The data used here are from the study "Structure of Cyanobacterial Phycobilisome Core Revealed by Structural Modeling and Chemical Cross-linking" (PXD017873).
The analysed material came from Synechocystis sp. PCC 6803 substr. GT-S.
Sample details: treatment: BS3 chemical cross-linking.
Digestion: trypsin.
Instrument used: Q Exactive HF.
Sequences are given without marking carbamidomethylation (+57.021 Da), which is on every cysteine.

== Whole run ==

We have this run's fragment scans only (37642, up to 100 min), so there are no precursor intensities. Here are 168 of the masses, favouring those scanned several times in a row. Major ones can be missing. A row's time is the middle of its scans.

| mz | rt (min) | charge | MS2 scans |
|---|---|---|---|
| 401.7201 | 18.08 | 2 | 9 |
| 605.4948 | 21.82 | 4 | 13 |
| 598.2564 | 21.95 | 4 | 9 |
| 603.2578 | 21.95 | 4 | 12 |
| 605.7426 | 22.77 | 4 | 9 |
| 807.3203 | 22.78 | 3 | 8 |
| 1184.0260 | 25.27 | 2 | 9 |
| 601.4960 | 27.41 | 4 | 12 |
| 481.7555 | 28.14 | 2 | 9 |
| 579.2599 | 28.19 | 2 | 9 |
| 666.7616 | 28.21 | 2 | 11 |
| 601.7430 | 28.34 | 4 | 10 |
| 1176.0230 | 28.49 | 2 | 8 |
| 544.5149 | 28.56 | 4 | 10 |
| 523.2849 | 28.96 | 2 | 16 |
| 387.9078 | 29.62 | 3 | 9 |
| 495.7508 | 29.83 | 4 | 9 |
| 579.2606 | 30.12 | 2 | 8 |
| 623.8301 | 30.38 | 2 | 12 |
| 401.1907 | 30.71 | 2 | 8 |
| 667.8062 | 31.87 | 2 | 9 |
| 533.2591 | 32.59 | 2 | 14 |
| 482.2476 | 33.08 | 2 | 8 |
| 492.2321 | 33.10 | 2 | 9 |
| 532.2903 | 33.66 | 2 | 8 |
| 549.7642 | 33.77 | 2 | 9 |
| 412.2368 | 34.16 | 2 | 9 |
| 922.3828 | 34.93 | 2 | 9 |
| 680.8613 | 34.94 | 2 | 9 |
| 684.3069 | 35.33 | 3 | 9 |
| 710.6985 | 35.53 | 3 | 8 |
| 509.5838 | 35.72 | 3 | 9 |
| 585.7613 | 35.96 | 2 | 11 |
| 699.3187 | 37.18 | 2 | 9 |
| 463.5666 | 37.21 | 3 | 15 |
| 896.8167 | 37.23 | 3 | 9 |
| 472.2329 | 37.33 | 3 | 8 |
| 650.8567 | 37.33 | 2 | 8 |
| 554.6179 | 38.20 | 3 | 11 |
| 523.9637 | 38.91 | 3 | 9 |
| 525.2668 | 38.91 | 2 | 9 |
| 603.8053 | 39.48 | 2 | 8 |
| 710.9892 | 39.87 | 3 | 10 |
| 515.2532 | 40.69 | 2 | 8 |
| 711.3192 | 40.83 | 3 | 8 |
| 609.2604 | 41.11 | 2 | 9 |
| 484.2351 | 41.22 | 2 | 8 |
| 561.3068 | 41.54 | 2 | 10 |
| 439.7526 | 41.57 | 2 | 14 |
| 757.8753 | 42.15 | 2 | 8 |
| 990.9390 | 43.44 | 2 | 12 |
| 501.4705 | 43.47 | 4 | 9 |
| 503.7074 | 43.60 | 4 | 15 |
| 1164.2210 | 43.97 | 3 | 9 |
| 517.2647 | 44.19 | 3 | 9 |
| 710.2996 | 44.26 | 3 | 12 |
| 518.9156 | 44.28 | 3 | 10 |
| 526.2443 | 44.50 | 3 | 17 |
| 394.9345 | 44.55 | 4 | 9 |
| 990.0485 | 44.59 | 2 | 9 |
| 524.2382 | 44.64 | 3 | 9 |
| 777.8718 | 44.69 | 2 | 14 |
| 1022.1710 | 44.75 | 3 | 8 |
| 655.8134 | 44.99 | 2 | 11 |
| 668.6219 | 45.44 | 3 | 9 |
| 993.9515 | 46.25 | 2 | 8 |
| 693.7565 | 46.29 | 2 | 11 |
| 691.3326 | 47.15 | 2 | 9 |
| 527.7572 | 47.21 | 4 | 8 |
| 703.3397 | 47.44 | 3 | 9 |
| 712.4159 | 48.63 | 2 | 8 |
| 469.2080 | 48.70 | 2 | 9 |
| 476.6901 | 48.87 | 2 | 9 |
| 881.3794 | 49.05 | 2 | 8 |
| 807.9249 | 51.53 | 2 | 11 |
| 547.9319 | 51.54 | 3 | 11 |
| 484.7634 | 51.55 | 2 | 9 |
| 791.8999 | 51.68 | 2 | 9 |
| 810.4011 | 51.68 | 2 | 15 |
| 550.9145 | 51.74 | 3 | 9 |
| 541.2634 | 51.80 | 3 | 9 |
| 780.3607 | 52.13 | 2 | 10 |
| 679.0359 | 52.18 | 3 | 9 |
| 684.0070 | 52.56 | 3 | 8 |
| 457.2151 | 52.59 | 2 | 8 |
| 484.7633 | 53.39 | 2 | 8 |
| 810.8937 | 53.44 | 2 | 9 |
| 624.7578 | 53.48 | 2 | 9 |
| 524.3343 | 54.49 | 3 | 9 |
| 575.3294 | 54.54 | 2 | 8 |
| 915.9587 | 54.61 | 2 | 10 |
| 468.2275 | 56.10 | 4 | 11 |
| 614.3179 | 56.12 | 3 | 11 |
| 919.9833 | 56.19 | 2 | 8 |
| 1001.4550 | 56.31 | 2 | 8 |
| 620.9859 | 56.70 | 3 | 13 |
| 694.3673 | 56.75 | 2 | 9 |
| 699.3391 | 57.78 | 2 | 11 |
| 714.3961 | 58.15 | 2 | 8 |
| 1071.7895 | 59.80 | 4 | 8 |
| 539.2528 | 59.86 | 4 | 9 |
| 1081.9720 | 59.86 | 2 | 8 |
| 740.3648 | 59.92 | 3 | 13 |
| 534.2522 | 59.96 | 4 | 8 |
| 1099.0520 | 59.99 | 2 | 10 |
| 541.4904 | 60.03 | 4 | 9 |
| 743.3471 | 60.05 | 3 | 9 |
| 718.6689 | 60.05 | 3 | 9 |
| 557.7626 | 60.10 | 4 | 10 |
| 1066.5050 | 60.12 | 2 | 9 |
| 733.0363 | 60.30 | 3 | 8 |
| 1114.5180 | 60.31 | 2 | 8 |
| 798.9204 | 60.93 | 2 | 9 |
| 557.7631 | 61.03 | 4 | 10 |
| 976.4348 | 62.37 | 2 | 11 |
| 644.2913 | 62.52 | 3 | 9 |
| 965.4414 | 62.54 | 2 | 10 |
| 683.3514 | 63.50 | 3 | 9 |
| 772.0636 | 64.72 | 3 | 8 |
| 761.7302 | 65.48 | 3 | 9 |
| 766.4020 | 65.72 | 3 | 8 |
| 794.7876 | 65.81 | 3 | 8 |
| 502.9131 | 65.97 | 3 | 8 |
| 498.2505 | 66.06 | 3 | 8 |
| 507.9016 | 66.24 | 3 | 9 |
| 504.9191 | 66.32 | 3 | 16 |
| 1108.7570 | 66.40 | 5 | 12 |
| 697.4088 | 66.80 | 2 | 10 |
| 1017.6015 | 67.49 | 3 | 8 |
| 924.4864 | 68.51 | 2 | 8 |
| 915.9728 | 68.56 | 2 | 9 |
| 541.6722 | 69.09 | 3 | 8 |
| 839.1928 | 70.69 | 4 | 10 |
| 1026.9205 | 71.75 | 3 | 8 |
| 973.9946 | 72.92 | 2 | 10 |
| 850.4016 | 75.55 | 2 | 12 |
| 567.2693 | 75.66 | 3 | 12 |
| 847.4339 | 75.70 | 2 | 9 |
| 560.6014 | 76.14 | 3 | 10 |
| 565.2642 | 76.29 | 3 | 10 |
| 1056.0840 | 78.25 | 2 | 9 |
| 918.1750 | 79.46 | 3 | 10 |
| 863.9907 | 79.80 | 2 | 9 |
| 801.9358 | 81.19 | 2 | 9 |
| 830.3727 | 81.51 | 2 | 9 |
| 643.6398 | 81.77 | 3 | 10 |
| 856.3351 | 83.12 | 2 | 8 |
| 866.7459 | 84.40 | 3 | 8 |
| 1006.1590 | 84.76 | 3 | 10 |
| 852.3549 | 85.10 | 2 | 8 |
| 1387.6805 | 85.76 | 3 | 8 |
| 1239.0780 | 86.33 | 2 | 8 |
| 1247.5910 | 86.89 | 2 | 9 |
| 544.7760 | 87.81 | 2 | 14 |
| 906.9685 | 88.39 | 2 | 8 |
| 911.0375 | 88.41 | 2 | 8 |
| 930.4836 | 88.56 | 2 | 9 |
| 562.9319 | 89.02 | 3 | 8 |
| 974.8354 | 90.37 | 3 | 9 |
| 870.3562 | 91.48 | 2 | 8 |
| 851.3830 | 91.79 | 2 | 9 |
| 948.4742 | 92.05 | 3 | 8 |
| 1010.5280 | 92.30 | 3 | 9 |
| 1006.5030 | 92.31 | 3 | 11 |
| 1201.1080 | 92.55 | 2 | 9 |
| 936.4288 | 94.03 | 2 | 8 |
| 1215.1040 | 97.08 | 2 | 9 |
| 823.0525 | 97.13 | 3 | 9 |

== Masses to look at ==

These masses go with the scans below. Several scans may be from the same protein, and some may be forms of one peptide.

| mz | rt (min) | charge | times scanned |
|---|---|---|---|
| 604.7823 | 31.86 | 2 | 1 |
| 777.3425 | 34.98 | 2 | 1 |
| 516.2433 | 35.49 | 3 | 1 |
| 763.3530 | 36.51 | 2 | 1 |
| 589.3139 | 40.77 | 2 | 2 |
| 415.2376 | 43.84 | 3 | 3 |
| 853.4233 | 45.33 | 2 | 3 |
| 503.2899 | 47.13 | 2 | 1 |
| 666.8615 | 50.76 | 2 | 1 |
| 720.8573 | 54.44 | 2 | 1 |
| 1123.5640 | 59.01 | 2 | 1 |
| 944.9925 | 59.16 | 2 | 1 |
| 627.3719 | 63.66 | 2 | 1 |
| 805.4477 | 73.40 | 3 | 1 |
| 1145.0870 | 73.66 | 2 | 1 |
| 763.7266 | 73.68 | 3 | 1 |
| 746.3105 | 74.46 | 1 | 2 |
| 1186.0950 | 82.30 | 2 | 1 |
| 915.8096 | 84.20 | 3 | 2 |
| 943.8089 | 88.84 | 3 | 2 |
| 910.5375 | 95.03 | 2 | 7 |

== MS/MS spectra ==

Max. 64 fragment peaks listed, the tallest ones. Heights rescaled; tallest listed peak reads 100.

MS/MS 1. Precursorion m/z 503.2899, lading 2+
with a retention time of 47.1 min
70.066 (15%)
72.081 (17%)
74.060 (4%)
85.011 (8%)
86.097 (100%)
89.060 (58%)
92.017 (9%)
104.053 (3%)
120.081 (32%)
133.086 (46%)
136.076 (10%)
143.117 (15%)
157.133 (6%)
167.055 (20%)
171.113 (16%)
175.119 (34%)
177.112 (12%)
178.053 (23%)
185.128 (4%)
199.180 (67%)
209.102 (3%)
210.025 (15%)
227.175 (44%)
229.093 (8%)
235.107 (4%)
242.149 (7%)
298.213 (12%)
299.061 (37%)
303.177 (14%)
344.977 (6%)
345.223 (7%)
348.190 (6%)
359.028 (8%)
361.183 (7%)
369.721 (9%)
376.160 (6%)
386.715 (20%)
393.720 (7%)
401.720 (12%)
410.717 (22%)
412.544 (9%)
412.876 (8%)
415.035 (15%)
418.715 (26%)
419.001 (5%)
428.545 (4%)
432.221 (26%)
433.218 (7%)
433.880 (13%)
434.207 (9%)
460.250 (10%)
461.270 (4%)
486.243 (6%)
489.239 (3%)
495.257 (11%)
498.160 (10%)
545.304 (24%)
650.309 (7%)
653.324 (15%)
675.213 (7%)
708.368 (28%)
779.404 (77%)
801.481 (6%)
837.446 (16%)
Peak assignments: 86.10 imm(L/I); 779.40 y7; 199.18 a2; 227.18 b2; 175.12 y1; 708.37 y6; 432.22 y4; 545.30 y5; 298.21 b3; 136.08 imm(Y); 361.18 y3; 348.19 LAY internal
First choice: LLAYLAADR (confident, 99%)
From: Slr0168 protein (slr0168, Q55549)

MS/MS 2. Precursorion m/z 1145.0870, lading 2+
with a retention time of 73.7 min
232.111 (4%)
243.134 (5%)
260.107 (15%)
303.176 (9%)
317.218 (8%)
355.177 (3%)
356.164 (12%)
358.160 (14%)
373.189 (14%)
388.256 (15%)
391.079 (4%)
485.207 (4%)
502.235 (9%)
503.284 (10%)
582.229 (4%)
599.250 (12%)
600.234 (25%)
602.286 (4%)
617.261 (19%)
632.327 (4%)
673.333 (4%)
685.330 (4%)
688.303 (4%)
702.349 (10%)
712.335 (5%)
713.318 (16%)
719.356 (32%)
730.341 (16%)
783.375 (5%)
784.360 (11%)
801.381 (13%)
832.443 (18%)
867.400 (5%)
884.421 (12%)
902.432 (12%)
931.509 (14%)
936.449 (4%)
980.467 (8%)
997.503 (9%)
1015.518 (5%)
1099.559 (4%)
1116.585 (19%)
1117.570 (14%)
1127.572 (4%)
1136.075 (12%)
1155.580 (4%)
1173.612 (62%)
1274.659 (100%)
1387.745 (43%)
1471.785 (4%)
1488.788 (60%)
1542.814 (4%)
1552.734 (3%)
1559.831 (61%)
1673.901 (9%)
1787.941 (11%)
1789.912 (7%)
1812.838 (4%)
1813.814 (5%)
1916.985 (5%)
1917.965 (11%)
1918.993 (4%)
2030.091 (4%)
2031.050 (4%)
Peak assignments: 1274.66 y13; 1173.61 y12; 1559.83 y16; 1488.79 y15; 1387.75 y14; 719.36 y7; 600.23 b5-NH3; 1116.59 y11; 617.26 b5; 832.44 y8; 730.34 b6; 713.32 b6-NH3; 260.11 b2; 388.26 y4; 373.19 b3; 358.16 LED internal; 931.51 y9; 801.38 b7; 884.42 b8-H2O; 356.16 b3-NH3; 902.43 b8; 599.25 b5-H2O; 1136.08 precursor-H2O++; 784.36 b7-NH3; 1787.94 y18; 702.35 a6; 503.28 y5; 502.24 b4; 997.50 b9-H2O; 317.22 y3; 783.38 b7-H2O; 1916.99 y19; 243.13 LE internal; 1015.52 b9; 712.34 b6-H2O; 232.11 a2; 632.33 y6; 485.21 b4-NH3; 1155.58 b11-H2O; 1099.56 y11-NH3; 1542.81 y16-NH3; 355.18 b3-H2O
First choice: QMLEDIATLTGGQVISEDAGLK (confident, 99%)
From: Chaperonin GroEL 1 (groEL1, Q05972)

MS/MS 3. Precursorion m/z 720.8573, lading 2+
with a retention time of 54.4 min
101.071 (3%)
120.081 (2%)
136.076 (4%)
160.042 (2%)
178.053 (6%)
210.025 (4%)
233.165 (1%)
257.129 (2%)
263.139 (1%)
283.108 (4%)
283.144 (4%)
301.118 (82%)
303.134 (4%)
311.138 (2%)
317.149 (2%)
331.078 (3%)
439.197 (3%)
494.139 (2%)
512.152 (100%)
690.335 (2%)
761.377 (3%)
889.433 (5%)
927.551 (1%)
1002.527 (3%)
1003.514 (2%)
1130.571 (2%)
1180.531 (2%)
Peak assignments: 889.43 y8; 136.08 imm(Y); 283.14 a2; 761.38 y7; 1002.53 y9; 439.20 b3; 101.07 imm(Q); 120.08 imm(F); 311.14 b2; 690.34 y6; 1130.57 y10
First choice: YFQLQAEDITGR (fairly confident, 90%)
From: Slr0168 protein (slr0168, Q55549)

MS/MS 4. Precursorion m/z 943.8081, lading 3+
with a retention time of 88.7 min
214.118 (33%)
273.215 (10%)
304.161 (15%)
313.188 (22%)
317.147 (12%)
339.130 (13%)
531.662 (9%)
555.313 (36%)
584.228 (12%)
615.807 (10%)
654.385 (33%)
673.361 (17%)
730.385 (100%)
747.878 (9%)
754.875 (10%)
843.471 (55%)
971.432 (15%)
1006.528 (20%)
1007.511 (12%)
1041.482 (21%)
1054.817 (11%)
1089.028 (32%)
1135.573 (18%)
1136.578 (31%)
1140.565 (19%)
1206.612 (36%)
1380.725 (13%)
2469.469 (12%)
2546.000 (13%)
Peak assignments: 730.39 y6; 843.47 y7; 1206.61 y10; 555.31 b5; 654.39 b6; 214.12 b2; 313.19 b3; 1006.53 y8; 1135.57 y9; 673.36 y5; 304.16 y2; 584.23 PNADAD internal
First choice: VNVIEVPNADADAALMAEYIGQQLER (fairly confident, 90%)
From: Small ribosomal subunit protein uS3 (rpsC, P73314)

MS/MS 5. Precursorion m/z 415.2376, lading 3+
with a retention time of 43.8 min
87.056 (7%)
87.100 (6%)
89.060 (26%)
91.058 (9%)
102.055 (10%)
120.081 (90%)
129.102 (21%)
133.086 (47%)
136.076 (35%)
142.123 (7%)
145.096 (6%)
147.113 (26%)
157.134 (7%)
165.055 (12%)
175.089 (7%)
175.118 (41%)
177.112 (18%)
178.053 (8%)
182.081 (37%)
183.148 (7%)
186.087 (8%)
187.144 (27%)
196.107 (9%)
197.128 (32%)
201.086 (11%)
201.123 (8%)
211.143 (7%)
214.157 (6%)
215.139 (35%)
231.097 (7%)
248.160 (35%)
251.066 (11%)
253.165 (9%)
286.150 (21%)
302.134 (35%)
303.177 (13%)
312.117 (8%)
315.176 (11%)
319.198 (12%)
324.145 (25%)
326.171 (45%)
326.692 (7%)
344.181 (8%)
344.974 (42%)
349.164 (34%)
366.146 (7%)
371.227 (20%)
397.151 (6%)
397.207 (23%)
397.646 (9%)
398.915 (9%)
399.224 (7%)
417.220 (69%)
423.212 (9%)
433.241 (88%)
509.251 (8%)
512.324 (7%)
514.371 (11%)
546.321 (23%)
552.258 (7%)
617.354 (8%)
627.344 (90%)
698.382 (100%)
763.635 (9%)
Peak assignments: 698.38 b6; 627.34 b5; 433.24 y4; 248.16 y2; 147.11 y1; 546.32 y5; 129.10 y1-H2O; 319.20 y3; 102.06 imm(E); 253.17 b2-NH3; 617.35 y6; 512.32 b4; 87.06 imm(N)
First choice: LRIEDALNATK (tentative, 50%); else LRLEDAINATK (tentative, 50%)
From: Chaperonin GroEL 1 (groEL1, Q05972) (or a close relative)

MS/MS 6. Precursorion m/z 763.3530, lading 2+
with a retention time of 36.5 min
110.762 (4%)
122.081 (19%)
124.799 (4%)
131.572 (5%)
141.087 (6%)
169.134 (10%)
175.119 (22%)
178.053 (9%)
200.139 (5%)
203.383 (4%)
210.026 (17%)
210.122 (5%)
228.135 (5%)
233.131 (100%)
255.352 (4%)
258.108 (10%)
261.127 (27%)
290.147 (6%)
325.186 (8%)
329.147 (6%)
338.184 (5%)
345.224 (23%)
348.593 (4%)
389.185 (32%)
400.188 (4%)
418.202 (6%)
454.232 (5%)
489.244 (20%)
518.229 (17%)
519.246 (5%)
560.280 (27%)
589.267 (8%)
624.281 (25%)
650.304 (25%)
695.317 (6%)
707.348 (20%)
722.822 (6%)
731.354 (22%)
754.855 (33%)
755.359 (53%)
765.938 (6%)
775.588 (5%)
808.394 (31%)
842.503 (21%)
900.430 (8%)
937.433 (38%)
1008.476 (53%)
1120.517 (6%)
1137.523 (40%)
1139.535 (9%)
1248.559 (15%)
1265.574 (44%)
Peak assignments: 233.13 a2; 1008.48 y9; 755.36 b7-CH4SO; 1265.57 y11; 1137.52 y10; 937.43 y8; 389.19 b3; 808.39 y7; 261.13 b2; 560.28 y5; 624.28 y11-H2O++; 731.35 precursor-CH4SO++; 175.12 y1; 707.35 y6; 489.24 y4; 518.23 b4; 1248.56 y11-NH3; 258.11 QE internal; 325.19 b3-CH4SO; 589.27 b5; 329.15 QEA internal; 290.15 y2; 418.20 y3; 454.23 b4-CH4SO; 400.19 y3-H2O
First choice: M[+15.9949]IQEAETFAAQDR (confident, 99%)
From: Chaperone protein dnaK3 (dnaK3, P73098)

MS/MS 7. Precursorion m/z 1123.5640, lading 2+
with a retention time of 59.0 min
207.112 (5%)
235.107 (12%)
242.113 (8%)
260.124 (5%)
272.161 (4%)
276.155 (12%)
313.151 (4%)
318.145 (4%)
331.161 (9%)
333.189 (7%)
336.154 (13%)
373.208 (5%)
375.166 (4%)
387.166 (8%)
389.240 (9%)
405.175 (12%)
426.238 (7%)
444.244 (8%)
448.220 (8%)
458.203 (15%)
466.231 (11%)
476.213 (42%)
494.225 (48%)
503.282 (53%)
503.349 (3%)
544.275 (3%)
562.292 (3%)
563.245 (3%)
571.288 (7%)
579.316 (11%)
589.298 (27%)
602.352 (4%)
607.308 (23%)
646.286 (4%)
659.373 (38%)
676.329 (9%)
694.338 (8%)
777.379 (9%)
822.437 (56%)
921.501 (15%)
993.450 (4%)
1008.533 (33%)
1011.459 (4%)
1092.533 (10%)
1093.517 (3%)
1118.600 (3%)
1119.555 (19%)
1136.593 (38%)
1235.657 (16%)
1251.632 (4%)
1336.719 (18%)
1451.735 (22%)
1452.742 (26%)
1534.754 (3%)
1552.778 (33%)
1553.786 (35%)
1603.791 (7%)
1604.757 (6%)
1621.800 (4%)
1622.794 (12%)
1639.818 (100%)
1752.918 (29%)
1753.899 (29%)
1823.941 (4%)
Peak assignments: 1639.82 y15; 822.44 y7; 503.28 y4; 494.23 b5; 476.21 b5-H2O; 659.37 y6; 1136.59 y10; 1553.79 y14 isotope; 1552.78 y14; 1008.53 y9; 1752.92 y16; 589.30 b6-H2O; 1452.74 y13 isotope; 607.31 b6; 1451.74 y13; 1119.56 y10-NH3; 1336.72 y12; 1235.66 y11; 921.50 y8; 336.15 b3; 235.11 b2; 1622.79 y15-NH3; 405.18 b4-H2O; 276.16 y2; 579.32 a6; 466.23 a5; 1092.53 b11-H2O; 676.33 b7-H2O; 777.38 b8-H2O; 389.24 y3; 694.34 b7; 242.11 TSA-H2O internal; 373.21 TSAI internal; 207.11 a2; 260.12 TSA internal; 1823.94 y17; 318.15 b3-H2O; 1621.80 y15-H2O; 272.16 SAI internal; 993.45 b10-H2O; 602.35 y5; 1011.46 b10
First choice: AYTSAISTDTVQSVYGVNLEK (confident, 99%)
From: Slr0168 protein (slr0168, Q55549)

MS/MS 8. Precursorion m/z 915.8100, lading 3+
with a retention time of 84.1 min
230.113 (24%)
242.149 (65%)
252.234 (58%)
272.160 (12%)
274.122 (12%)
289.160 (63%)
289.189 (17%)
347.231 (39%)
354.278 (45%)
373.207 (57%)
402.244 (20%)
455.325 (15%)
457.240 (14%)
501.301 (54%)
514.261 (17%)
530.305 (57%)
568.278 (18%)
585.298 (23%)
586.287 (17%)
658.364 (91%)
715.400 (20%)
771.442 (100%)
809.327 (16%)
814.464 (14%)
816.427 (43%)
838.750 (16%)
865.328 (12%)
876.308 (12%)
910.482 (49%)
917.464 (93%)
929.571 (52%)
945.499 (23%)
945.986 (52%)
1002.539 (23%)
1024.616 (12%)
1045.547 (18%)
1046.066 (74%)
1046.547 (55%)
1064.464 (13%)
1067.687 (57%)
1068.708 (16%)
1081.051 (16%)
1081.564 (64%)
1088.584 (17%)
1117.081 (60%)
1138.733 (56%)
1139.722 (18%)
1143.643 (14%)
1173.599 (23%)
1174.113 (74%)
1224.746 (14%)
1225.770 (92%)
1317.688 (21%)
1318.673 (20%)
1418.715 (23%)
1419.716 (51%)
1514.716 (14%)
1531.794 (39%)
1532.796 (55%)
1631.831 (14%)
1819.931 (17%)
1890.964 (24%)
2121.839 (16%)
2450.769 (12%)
Peak assignments: 242.15 y4-H2O++; 373.21 y3; 1532.80 y13 isotope; 501.30 y4; 1531.79 y13; 585.30 b6; 1418.72 y12; 1173.60 y22++; 945.50 y17++; 1317.69 y11; 715.40 y6; 568.28 b6-NH3; 1045.55 y19++; 514.26 b5; 1081.05 y20++; 814.46 y7; 272.16 b3
First choice: SALQNAASIAGMVLTTECIVVDKPEK (confident, 99%)
From: Chaperonin GroEL 1 (groEL1, Q05972)

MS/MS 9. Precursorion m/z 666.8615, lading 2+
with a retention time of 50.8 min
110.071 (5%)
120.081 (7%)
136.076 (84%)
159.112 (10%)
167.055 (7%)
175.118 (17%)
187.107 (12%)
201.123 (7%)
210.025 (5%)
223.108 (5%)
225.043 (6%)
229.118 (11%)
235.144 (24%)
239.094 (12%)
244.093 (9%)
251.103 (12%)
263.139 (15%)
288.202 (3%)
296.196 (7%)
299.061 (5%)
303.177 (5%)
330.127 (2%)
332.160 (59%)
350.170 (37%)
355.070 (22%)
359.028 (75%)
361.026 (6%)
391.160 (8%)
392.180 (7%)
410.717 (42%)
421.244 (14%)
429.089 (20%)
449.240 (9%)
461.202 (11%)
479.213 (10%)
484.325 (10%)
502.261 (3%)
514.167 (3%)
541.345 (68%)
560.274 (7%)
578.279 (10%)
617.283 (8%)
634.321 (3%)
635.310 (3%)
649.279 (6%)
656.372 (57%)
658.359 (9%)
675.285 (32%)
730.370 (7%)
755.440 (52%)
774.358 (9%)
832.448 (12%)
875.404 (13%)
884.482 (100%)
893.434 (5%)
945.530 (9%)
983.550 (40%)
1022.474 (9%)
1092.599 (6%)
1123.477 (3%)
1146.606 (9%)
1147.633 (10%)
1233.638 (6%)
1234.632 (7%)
Peak assignments: 884.48 y8; 136.08 imm(Y); 541.35 y5; 332.16 b3-H2O; 656.37 y6; 755.44 y7; 983.55 y9; 350.17 b3; 235.14 YV-CO internal; 175.12 y1; 263.14 YV internal; 421.24 a4; 251.10 SY internal; 187.11 b2; 229.12 VE internal; 578.28 b5; 479.21 SYVE internal; 159.11 a2; 484.33 y4; 449.24 b4; 774.36 b7-H2O; 1146.61 y10; 392.18 YVE internal; 201.12 VE-CO internal; 1234.63 y11 isotope; 560.27 b5-H2O; 1233.64 y11; 223.11 SY-CO internal; 288.20 y2
First choice: VSYVEVDGPVLR (confident, 99%)
From: Slr0168 protein (slr0168, Q55549)

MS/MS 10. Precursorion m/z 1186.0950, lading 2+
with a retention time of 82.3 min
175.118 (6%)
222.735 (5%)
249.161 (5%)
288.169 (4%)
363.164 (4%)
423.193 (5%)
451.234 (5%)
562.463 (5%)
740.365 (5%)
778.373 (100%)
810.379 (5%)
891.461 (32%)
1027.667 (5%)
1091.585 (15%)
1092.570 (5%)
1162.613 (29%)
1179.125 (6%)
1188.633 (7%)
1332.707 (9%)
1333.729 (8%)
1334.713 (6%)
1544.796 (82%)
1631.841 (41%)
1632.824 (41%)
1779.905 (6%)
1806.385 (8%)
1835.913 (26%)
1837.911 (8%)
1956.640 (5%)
Peak assignments: 778.37 y6; 1544.80 y14; 1631.84 y15; 891.46 y7; 1162.61 y10; 1835.91 y17; 1091.59 y9; 1332.71 y12; 175.12 y1; 451.23 y3; 249.16 a2; 740.37 b7; 363.16 SAGF internal
First choice: IYTSAGFSPDGIASLLPTEFER (fairly confident, 90%)
From: Slr0168 protein (slr0168, Q55549)

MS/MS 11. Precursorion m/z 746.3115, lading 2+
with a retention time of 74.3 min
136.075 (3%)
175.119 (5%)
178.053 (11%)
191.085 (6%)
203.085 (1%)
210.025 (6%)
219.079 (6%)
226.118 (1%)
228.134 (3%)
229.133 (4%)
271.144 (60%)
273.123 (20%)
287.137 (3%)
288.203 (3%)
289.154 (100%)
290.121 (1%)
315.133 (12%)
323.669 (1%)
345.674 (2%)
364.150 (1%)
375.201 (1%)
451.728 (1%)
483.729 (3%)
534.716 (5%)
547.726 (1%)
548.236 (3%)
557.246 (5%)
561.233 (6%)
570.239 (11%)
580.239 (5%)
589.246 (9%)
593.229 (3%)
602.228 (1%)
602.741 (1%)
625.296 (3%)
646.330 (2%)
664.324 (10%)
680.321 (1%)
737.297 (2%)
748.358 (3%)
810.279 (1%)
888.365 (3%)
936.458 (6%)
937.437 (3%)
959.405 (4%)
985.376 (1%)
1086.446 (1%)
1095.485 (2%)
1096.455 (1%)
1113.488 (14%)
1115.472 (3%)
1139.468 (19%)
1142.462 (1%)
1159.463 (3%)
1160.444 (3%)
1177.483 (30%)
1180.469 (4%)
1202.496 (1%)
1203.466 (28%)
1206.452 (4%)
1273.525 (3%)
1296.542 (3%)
Peak assignments: no ion series assigned
First choice: unknown

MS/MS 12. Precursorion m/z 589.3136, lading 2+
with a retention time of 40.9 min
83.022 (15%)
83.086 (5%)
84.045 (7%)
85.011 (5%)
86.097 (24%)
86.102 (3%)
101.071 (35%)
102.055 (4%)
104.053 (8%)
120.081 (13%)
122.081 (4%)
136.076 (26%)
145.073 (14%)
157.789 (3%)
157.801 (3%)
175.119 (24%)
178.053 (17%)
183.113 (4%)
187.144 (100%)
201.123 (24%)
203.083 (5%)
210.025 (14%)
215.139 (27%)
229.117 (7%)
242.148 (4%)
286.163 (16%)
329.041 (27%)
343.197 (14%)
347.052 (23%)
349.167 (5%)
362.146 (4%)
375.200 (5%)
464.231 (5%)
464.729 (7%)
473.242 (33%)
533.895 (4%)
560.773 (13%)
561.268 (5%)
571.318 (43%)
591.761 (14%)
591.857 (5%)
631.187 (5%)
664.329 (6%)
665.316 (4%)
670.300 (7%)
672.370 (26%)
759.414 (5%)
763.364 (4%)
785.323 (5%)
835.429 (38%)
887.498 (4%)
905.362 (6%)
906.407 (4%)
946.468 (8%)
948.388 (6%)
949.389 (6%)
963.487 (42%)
Peak assignments: 187.14 a2; 571.32 y5; 963.49 y8; 835.43 y7; 101.07 imm(Q); 473.24 y8-H2O++; 215.14 b2; 672.37 y6; 136.08 imm(Y); 175.12 y1; 86.10 imm(L/I); 286.16 y5++; 343.20 b3; 946.47 y8-NH3; 84.05 imm(Q-NH3); 242.15 IQ internal
First choice: TIQYTPLADR (confident, 99%)
From: Slr0168 protein (slr0168, Q55549)

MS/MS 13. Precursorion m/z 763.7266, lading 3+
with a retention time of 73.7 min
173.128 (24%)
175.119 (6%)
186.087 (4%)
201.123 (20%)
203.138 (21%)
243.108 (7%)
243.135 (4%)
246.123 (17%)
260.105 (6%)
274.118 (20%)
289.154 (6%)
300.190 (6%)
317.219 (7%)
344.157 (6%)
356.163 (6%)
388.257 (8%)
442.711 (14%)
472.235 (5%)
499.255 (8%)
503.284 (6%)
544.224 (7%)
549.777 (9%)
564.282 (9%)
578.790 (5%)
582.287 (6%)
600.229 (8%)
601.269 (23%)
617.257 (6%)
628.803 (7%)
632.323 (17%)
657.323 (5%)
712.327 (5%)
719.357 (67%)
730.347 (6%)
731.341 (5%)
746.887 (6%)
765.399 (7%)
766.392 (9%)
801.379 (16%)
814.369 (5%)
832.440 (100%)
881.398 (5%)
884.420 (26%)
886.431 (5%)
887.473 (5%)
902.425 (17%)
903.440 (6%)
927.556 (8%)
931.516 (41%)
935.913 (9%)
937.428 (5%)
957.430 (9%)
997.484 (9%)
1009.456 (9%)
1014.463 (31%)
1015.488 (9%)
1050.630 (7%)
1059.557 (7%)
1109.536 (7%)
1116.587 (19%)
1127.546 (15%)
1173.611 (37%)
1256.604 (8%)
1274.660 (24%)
Same neutral mass as scan 2, in a different charge state and at about the same time. Shared peaks include that scan's y5, y6, y7, y8, y9, y11, y12 and y13.
Peak assignments: 832.44 y8; 719.36 y7; 931.52 y9; 1173.61 y12; 884.42 b8-H2O; 1274.66 y13; 173.13 IS-CO internal; 201.12 IS internal; 1116.59 y11; 632.32 y6; 902.43 b8; 801.38 b7; 997.48 b9-H2O; 388.26 y4; 600.23 b5-NH3; 317.22 y3; 243.11 GGQ internal; 1059.56 y10; 300.19 y3-NH3; 617.26 b5; 503.28 y5; 344.16 TGGQ internal; 730.35 b6; 260.11 b2; 356.16 b3-NH3; 578.79 y12-NH3++; 712.33 b6-H2O; 186.09 GQ internal; 243.14 y5-H2O++
First choice: QMLEDIATLTGGQVISEDAGLK (confident, 99%)
From: Chaperonin GroEL 1 (groEL1, Q05972)

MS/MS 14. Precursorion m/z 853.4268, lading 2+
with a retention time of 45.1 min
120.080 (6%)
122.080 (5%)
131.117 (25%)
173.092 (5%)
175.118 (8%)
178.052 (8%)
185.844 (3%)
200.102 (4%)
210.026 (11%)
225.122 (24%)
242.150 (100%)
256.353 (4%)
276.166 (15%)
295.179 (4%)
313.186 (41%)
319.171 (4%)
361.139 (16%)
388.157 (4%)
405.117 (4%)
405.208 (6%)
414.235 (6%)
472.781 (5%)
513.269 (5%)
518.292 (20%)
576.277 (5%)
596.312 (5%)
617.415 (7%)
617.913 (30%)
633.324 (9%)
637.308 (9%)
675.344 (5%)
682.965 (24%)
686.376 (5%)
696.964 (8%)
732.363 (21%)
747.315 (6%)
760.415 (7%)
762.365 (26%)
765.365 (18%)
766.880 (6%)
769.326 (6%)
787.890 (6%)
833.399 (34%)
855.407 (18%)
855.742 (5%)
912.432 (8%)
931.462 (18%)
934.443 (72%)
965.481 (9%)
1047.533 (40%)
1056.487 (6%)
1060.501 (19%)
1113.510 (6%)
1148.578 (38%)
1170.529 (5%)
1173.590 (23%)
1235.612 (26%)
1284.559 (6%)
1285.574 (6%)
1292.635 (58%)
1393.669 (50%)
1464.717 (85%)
Peak assignments: 242.15 b2; 1464.72 y14; 934.44 y8; 1292.64 y12; 1393.67 y13; 313.19 b3; 1047.53 y9; 1148.58 y10; 833.40 y7; 762.37 y6; 1235.61 y11; 225.12 b2-NH3; 518.29 y4; 276.17 y2; 633.32 y5; 175.12 y1; 405.21 y3; 414.24 b4; 787.89 y15-H2O++; 173.09 AT internal; 200.10 QA internal; 295.18 b3-H2O
First choice: LQATGSTLTAEDLETR (fairly confident, 90%)
From: Slr0168 protein (slr0168, Q55549)

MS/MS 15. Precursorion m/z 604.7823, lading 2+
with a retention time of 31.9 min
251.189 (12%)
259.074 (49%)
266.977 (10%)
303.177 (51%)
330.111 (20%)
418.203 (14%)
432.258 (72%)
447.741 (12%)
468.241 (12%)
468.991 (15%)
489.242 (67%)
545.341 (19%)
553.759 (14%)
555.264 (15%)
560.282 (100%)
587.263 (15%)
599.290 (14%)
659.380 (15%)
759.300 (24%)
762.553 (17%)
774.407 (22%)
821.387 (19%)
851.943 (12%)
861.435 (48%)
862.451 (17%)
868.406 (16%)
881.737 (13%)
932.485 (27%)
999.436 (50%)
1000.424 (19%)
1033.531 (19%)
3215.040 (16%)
Peak assignments: 432.26 y4; 259.07 b2-H2O; 861.44 y8; 932.49 y9; 759.30 b7-H2O; 774.41 y7; 330.11 b3-H2O; 545.34 y5; 659.38 y6
First choice: EM[+15.9949]ASDNISLGR (confident, 99%)
From: Chaperone protein dnaK3 (dnaK3, P73098)

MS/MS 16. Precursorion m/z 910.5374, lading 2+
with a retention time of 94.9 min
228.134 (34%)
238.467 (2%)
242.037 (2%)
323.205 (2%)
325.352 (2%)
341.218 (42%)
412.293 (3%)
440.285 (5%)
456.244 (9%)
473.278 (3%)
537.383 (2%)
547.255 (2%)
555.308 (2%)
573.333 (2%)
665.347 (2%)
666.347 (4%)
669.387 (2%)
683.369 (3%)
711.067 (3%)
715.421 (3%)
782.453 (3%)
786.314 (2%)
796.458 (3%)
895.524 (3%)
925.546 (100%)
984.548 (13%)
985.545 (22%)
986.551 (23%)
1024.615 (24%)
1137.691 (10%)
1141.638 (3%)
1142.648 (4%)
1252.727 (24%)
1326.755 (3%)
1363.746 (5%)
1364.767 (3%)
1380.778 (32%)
Peak assignments: 925.55 y8; 341.22 b3; 228.13 b2; 1380.78 y12; 1024.62 y9; 1252.73 y11; 1137.69 y10; 456.24 LVQD internal; 440.29 b4; 1363.75 y12-NH3; 666.35 b6-NH3; 683.37 b6; 796.46 b7; 473.28 y4; 895.52 b8; 412.29 a4; 323.21 b3-H2O
First choice: INLVQDLVPILEQVAR (confident, 99%)
From: Chaperonin GroEL 1 (groEL1, Q05972)

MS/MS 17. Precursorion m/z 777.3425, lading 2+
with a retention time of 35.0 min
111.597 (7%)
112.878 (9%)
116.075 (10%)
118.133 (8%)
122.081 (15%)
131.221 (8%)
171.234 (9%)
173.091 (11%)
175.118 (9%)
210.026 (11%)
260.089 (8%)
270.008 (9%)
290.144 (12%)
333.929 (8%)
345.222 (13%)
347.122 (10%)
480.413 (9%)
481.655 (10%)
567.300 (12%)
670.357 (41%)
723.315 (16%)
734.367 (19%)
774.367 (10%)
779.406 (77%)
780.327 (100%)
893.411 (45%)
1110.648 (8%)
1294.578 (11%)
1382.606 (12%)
Peak assignments: 780.33 y7; 893.41 y8; 723.32 y6; 290.14 y2; 1294.58 y12; 173.09 b2; 774.37 b8; 175.12 y1; 260.09 SGD internal
First choice: ATSGDTQLGGNDFDR (fairly confident, 95%)
From: Chaperone protein dnaK3 (dnaK3, P73098)

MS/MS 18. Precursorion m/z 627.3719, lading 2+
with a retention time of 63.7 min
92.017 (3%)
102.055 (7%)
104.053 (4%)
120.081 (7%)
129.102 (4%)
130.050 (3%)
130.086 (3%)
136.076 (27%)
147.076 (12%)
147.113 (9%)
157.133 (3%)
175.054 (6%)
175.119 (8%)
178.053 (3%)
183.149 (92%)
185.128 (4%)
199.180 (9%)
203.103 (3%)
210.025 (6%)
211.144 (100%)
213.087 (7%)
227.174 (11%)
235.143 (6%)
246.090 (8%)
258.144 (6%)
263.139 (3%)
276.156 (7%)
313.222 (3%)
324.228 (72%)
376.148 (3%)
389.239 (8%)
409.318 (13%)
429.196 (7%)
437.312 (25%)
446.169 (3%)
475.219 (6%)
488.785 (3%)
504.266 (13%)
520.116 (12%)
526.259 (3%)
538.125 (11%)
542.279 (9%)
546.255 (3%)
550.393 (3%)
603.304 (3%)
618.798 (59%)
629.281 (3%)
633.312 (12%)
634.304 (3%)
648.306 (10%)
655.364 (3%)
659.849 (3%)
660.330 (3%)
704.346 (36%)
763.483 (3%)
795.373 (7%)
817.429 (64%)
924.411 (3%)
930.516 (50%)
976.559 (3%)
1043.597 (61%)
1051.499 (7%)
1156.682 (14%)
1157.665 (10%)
Peak assignments: 211.14 b2; 183.15 a2; 324.23 b3; 817.43 y7; 1043.60 y9; 930.52 y8; 704.35 y6; 437.31 b4; 1156.68 y10; 409.32 a4; 504.27 y4; 633.31 y5; 227.17 LL internal; 147.11 y1; 199.18 LL-CO internal; 389.24 y3; 276.16 y2; 429.20 IAED internal; 102.06 imm(E); 258.14 y2-H2O; 185.13 IA internal; 129.10 y1-H2O; 550.39 b5; 157.13 IA-CO internal; 130.09 y1-NH3
First choice: PLLIIAEDIEK (confident, 99%)
From: Chaperonin GroEL 1 (groEL1, Q05972)

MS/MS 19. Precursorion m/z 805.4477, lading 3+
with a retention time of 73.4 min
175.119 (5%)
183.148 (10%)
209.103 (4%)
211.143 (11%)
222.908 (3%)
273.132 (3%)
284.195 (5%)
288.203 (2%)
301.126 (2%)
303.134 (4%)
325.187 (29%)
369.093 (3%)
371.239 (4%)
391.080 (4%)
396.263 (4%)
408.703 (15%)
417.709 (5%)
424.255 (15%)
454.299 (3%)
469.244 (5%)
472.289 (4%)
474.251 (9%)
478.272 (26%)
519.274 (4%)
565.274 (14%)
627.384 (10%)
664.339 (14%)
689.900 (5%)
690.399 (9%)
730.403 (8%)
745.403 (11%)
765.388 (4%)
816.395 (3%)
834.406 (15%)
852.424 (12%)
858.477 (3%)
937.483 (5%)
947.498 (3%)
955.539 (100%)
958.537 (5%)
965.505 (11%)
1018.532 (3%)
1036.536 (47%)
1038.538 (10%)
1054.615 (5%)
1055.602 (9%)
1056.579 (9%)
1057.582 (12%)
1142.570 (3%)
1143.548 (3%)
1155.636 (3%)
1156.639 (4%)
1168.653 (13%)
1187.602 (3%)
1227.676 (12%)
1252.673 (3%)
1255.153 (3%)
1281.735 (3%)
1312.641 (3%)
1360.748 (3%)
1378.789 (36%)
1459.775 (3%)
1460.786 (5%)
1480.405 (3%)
Peak assignments: 955.54 y8; 1036.54 b11; 1378.79 y12; 325.19 PLN internal; 478.27 y8++; 834.41 b9-H2O; 424.26 PLNV internal; 664.34 b7; 565.27 b6; 1168.65 y10; 852.42 b9; 745.40 y6; 965.51 b10; 211.14 PL internal; 183.15 PL-CO internal; 474.25 b10-H2O++; 730.40 b15++; 417.71 b9-H2O++; 689.90 y12++; 1460.79 b15 isotope; 175.12 y1; 1054.62 y9; 209.10 b2; 472.29 y4; 371.24 y3; 765.39 b8; 1459.78 b15; 1018.53 b11-H2O; 947.50 b10-H2O; 858.48 y7; 1281.74 y11; 1360.75 b14
First choice: AHADGIVTSLAPLNVPICLTPVR (confident, 99%)
From: Sll7044 protein (sll7044, Q6ZEF4)

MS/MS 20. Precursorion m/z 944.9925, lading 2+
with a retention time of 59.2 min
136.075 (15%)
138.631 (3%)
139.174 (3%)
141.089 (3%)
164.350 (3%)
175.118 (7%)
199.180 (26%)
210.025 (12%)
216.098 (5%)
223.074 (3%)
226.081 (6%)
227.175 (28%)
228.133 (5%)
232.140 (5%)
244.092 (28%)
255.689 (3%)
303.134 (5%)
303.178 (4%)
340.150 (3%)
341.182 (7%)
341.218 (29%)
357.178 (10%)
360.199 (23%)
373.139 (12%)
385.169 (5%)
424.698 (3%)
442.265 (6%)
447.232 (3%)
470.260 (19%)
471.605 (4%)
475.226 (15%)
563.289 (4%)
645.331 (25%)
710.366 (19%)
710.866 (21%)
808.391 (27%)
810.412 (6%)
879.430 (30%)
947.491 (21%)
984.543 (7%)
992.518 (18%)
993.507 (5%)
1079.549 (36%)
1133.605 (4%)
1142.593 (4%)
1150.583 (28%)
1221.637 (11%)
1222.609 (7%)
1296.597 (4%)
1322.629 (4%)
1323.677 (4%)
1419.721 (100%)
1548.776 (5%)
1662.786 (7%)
Peak assignments: 1419.72 y14; 1079.55 y10; 879.43 y8; 341.22 b3; 244.09 NE internal; 1150.58 y11; 227.18 b2; 808.39 y7; 199.18 a2; 645.33 y6; 360.20 y3; 710.87 y14++ isotope; 710.37 y14++; 470.26 b4; 992.52 y9; 475.23 y4; 136.08 imm(Y); 357.18 INE internal; 341.18 PTAA internal; 175.12 y1; 442.27 a4; 226.08 NE-H2O internal; 232.14 y2; 1548.78 y15; 228.13 IN internal; 216.10 NE-CO internal
First choice: IINEPTAASLAYGLDQGR (confident, 99%)
From: Chaperone protein dnaK3 (dnaK3, P73098)

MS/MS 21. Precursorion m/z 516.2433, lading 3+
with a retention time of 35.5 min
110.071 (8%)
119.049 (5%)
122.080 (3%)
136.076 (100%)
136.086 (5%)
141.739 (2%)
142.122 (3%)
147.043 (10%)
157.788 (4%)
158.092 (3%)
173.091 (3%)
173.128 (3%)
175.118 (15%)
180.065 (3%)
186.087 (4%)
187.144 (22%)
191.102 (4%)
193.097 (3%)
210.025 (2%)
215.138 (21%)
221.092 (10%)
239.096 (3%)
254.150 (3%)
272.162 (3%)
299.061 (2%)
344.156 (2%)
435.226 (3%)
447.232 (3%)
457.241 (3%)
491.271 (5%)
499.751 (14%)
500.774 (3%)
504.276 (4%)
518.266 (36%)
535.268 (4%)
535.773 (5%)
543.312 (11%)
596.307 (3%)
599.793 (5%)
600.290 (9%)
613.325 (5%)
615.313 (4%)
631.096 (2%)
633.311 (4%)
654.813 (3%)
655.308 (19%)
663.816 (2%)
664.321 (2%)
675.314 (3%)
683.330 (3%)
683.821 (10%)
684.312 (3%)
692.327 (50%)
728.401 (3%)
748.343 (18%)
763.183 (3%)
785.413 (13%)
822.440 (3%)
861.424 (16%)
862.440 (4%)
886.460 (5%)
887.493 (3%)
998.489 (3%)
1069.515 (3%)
Peak assignments: 136.08 imm(Y); 692.33 y12++; 655.31 y11-NH3++; 748.34 y6; 861.42 y7; 175.12 y1; 499.75 y8++; 683.82 y12-NH3++; 221.09 b2; 110.07 imm(H); 599.79 y10++; 535.77 y9++ isotope; 633.31 y5; 535.27 y9++; 504.28 y4; 615.31 y5-H2O; 186.09 GQ internal; 193.10 a2; 158.09 y1-NH3; 654.81 y11-H2O++; 998.49 y8; 1069.52 y9; 664.32 y11++ isotope; 663.82 y11++
First choice: YGQEAHLDESLER (confident, 99%)
From: Thylakoid membrane protein slr0575 (slr0575, Q55403)

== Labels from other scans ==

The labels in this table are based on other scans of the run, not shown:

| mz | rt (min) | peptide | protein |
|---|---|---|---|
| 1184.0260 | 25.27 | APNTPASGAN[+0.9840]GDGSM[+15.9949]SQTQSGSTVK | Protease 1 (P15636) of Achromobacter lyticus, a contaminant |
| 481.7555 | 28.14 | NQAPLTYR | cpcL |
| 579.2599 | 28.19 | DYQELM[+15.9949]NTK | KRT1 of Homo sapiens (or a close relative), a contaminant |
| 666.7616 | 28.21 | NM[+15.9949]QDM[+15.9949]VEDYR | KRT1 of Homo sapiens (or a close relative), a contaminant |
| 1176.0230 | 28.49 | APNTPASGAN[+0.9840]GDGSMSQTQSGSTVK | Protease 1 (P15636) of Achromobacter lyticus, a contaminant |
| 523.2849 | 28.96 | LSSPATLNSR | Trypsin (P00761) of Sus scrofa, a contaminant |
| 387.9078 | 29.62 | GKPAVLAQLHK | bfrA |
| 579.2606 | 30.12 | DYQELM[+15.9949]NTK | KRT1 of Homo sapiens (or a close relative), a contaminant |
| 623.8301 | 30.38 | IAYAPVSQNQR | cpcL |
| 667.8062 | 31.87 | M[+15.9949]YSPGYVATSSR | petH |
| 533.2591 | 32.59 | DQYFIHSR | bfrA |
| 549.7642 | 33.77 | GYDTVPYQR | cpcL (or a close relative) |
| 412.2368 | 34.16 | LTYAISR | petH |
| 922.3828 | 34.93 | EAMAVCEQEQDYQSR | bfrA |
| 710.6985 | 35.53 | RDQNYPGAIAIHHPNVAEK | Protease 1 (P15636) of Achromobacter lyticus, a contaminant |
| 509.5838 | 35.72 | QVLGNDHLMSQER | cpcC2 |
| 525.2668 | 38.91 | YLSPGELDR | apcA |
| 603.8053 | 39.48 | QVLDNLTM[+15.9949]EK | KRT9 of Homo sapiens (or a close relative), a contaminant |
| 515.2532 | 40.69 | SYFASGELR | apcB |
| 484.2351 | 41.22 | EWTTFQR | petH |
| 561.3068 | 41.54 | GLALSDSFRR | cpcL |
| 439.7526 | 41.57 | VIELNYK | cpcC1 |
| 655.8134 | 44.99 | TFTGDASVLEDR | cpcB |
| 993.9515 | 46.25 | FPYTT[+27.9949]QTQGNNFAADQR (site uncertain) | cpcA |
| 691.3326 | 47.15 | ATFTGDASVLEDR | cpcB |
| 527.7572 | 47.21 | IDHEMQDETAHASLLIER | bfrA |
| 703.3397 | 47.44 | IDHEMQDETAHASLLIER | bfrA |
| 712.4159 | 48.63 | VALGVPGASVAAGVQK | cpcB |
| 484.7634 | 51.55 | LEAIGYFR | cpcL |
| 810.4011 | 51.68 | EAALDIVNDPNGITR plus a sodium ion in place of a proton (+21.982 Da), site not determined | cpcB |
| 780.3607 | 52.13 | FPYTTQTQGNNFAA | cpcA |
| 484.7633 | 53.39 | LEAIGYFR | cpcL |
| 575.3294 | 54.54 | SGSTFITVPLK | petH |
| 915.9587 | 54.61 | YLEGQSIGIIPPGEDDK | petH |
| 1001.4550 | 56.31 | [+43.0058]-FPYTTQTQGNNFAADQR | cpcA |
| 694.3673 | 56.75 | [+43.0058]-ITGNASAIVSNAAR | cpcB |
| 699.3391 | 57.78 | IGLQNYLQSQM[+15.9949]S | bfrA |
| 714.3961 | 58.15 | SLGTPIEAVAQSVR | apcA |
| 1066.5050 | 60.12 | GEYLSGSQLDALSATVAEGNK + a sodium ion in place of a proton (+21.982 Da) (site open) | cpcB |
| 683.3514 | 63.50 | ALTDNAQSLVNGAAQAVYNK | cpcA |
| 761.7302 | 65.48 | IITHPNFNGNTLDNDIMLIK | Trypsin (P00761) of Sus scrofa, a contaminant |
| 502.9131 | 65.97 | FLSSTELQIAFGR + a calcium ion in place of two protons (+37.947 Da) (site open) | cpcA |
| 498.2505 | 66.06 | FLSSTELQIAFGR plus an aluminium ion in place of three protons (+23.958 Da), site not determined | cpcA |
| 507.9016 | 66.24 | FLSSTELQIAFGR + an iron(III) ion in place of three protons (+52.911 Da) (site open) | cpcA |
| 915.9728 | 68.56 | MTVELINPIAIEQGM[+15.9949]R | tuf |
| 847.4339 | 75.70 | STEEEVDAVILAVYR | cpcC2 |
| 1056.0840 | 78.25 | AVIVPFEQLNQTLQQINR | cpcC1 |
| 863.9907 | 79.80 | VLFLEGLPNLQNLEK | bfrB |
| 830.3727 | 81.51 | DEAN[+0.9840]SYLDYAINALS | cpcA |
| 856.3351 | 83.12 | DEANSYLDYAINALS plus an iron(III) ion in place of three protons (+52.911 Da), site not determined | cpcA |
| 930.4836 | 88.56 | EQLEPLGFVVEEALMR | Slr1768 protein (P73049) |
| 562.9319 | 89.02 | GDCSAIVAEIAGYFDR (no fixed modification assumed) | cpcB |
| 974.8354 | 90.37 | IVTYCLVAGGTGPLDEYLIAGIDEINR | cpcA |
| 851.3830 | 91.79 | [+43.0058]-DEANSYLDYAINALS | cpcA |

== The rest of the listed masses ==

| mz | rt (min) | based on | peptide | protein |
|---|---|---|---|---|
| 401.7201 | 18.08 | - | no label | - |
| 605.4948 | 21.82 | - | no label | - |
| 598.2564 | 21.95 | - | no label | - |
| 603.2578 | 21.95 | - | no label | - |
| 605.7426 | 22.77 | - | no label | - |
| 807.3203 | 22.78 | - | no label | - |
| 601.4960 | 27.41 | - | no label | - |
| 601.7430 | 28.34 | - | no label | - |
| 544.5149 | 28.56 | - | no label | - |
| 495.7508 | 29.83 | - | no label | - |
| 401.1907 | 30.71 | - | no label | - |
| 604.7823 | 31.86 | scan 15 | EM[+15.9949]ASDNISLGR | dnaK3 |
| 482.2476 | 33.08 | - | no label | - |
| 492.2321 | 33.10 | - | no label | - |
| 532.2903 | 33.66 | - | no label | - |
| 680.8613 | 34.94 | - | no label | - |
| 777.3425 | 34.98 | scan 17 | ATSGDTQLGGNDFDR | dnaK3 |
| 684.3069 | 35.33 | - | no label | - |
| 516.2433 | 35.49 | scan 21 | YGQEAHLDESLER | slr0575 |
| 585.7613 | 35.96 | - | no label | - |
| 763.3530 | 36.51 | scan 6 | M[+15.9949]IQEAETFAAQDR | dnaK3 |
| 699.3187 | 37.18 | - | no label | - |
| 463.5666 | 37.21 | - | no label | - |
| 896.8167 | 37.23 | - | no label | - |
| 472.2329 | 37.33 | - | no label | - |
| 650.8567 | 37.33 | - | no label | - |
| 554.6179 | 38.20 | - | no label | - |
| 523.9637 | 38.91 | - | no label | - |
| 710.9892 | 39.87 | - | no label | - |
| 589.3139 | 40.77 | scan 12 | TIQYTPLADR | Slr0168 protein (Q55549) |
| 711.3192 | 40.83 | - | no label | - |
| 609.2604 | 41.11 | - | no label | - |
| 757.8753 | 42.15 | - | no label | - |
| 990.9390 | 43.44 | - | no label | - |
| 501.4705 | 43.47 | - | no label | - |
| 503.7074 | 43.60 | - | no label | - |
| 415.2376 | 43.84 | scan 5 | LRIEDALNATK (I or L uncertain) | groEL1 (or a close relative) |
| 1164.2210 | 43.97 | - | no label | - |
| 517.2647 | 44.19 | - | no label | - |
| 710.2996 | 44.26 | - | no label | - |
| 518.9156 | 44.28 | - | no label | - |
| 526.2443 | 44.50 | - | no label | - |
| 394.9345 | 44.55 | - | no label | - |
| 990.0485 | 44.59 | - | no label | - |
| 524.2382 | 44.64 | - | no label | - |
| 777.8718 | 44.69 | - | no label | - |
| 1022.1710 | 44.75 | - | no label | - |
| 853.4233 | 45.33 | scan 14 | LQATGSTLTAEDLETR | Slr0168 protein (Q55549) |
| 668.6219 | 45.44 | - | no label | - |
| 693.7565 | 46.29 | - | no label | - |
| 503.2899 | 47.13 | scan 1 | LLAYLAADR | Slr0168 protein (Q55549) |
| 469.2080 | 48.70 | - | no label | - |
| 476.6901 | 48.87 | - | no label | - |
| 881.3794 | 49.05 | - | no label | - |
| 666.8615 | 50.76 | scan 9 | VSYVEVDGPVLR | Slr0168 protein (Q55549) |
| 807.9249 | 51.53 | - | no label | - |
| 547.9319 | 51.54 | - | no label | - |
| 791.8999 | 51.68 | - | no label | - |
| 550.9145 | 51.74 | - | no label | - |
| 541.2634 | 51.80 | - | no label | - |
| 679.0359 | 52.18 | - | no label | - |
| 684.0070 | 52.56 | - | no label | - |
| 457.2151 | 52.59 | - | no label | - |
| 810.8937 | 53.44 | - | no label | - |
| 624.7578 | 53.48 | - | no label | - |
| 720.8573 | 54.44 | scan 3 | YFQLQAEDITGR | Slr0168 protein (Q55549) |
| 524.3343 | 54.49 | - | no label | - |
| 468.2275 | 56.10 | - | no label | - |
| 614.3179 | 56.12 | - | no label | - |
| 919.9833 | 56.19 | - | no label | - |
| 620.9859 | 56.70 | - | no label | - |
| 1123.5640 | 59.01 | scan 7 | AYTSAISTDTVQSVYGVNLEK | Slr0168 protein (Q55549) |
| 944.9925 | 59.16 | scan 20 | IINEPTAASLAYGLDQGR | dnaK3 |
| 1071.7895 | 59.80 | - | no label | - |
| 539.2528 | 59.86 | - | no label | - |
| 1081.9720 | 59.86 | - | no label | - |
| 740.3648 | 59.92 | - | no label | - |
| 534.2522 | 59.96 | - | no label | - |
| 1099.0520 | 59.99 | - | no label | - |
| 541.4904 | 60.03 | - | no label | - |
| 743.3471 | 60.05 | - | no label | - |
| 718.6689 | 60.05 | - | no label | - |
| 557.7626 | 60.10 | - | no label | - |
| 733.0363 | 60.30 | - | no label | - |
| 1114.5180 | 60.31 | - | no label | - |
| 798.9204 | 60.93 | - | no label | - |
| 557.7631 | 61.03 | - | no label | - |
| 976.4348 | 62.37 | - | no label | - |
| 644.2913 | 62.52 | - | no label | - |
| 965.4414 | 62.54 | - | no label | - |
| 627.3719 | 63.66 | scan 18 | PLLIIAEDIEK | groEL1 |
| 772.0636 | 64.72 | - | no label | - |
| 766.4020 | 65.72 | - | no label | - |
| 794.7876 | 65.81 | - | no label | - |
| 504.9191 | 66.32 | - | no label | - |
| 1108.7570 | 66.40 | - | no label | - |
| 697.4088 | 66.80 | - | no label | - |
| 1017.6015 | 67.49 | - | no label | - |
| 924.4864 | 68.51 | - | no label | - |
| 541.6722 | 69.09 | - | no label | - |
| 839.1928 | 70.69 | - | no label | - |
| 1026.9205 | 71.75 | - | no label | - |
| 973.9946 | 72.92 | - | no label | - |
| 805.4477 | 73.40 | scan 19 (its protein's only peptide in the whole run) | AHADGIVTSLAPLNVPICLTPVR | Sll7044 protein (Q6ZEF4) (rests on one peptide) |
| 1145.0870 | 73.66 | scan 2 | QMLEDIATLTGGQVISEDAGLK | groEL1 |
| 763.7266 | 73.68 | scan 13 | QMLEDIATLTGGQVISEDAGLK | groEL1 |
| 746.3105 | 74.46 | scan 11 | no label | - |
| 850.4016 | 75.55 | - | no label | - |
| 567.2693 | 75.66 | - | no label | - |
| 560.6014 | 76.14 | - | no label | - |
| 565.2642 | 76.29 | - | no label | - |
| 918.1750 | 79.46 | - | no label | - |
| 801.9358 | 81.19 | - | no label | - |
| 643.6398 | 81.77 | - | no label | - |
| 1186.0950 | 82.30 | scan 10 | IYTSAGFSPDGIASLLPTEFER | Slr0168 protein (Q55549) |
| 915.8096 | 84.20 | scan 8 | SALQNAASIAGMVLTTECIVVDKPEK | groEL1 |
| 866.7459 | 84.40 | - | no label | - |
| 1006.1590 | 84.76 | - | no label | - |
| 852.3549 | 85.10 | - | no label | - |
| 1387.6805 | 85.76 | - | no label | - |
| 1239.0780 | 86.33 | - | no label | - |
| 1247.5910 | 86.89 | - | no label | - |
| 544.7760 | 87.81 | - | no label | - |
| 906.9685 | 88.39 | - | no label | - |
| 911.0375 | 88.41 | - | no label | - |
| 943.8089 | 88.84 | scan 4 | VNVIEVPNADADAALMAEYIGQQLER | rpsC |
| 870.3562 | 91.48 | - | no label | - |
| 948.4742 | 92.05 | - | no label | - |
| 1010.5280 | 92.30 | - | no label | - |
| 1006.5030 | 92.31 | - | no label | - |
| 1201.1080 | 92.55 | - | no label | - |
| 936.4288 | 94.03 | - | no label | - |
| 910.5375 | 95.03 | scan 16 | INLVQDLVPILEQVAR | groEL1 |
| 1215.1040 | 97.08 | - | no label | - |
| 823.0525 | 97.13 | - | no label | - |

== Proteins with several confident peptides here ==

- Scans 1, 3, 7, 9, 10, 12 and 14: 7 peptides of Slr0168 protein (slr0168, Q55549). These scans cover residues 2-20, 94-114, 268-301, 414-425 and 554-569 of its 643 residues.
- Scans 2, 5, 8, 13, 16 and 18: 5 peptides of Chaperonin GroEL 1 (groEL1, Q05972). These scans cover residues 226-241, 245-255, 286-307, 392-402 and 502-527 of its 541 residues. 1 of the peptides could also come from a close relative.
- Scans 6, 15, 17 and 20: 4 peptides of Chaperone protein dnaK3 (dnaK3, P73098). These scans cover residues 168-185, 215-229, 441-451 and 510-522 of its 771 residues.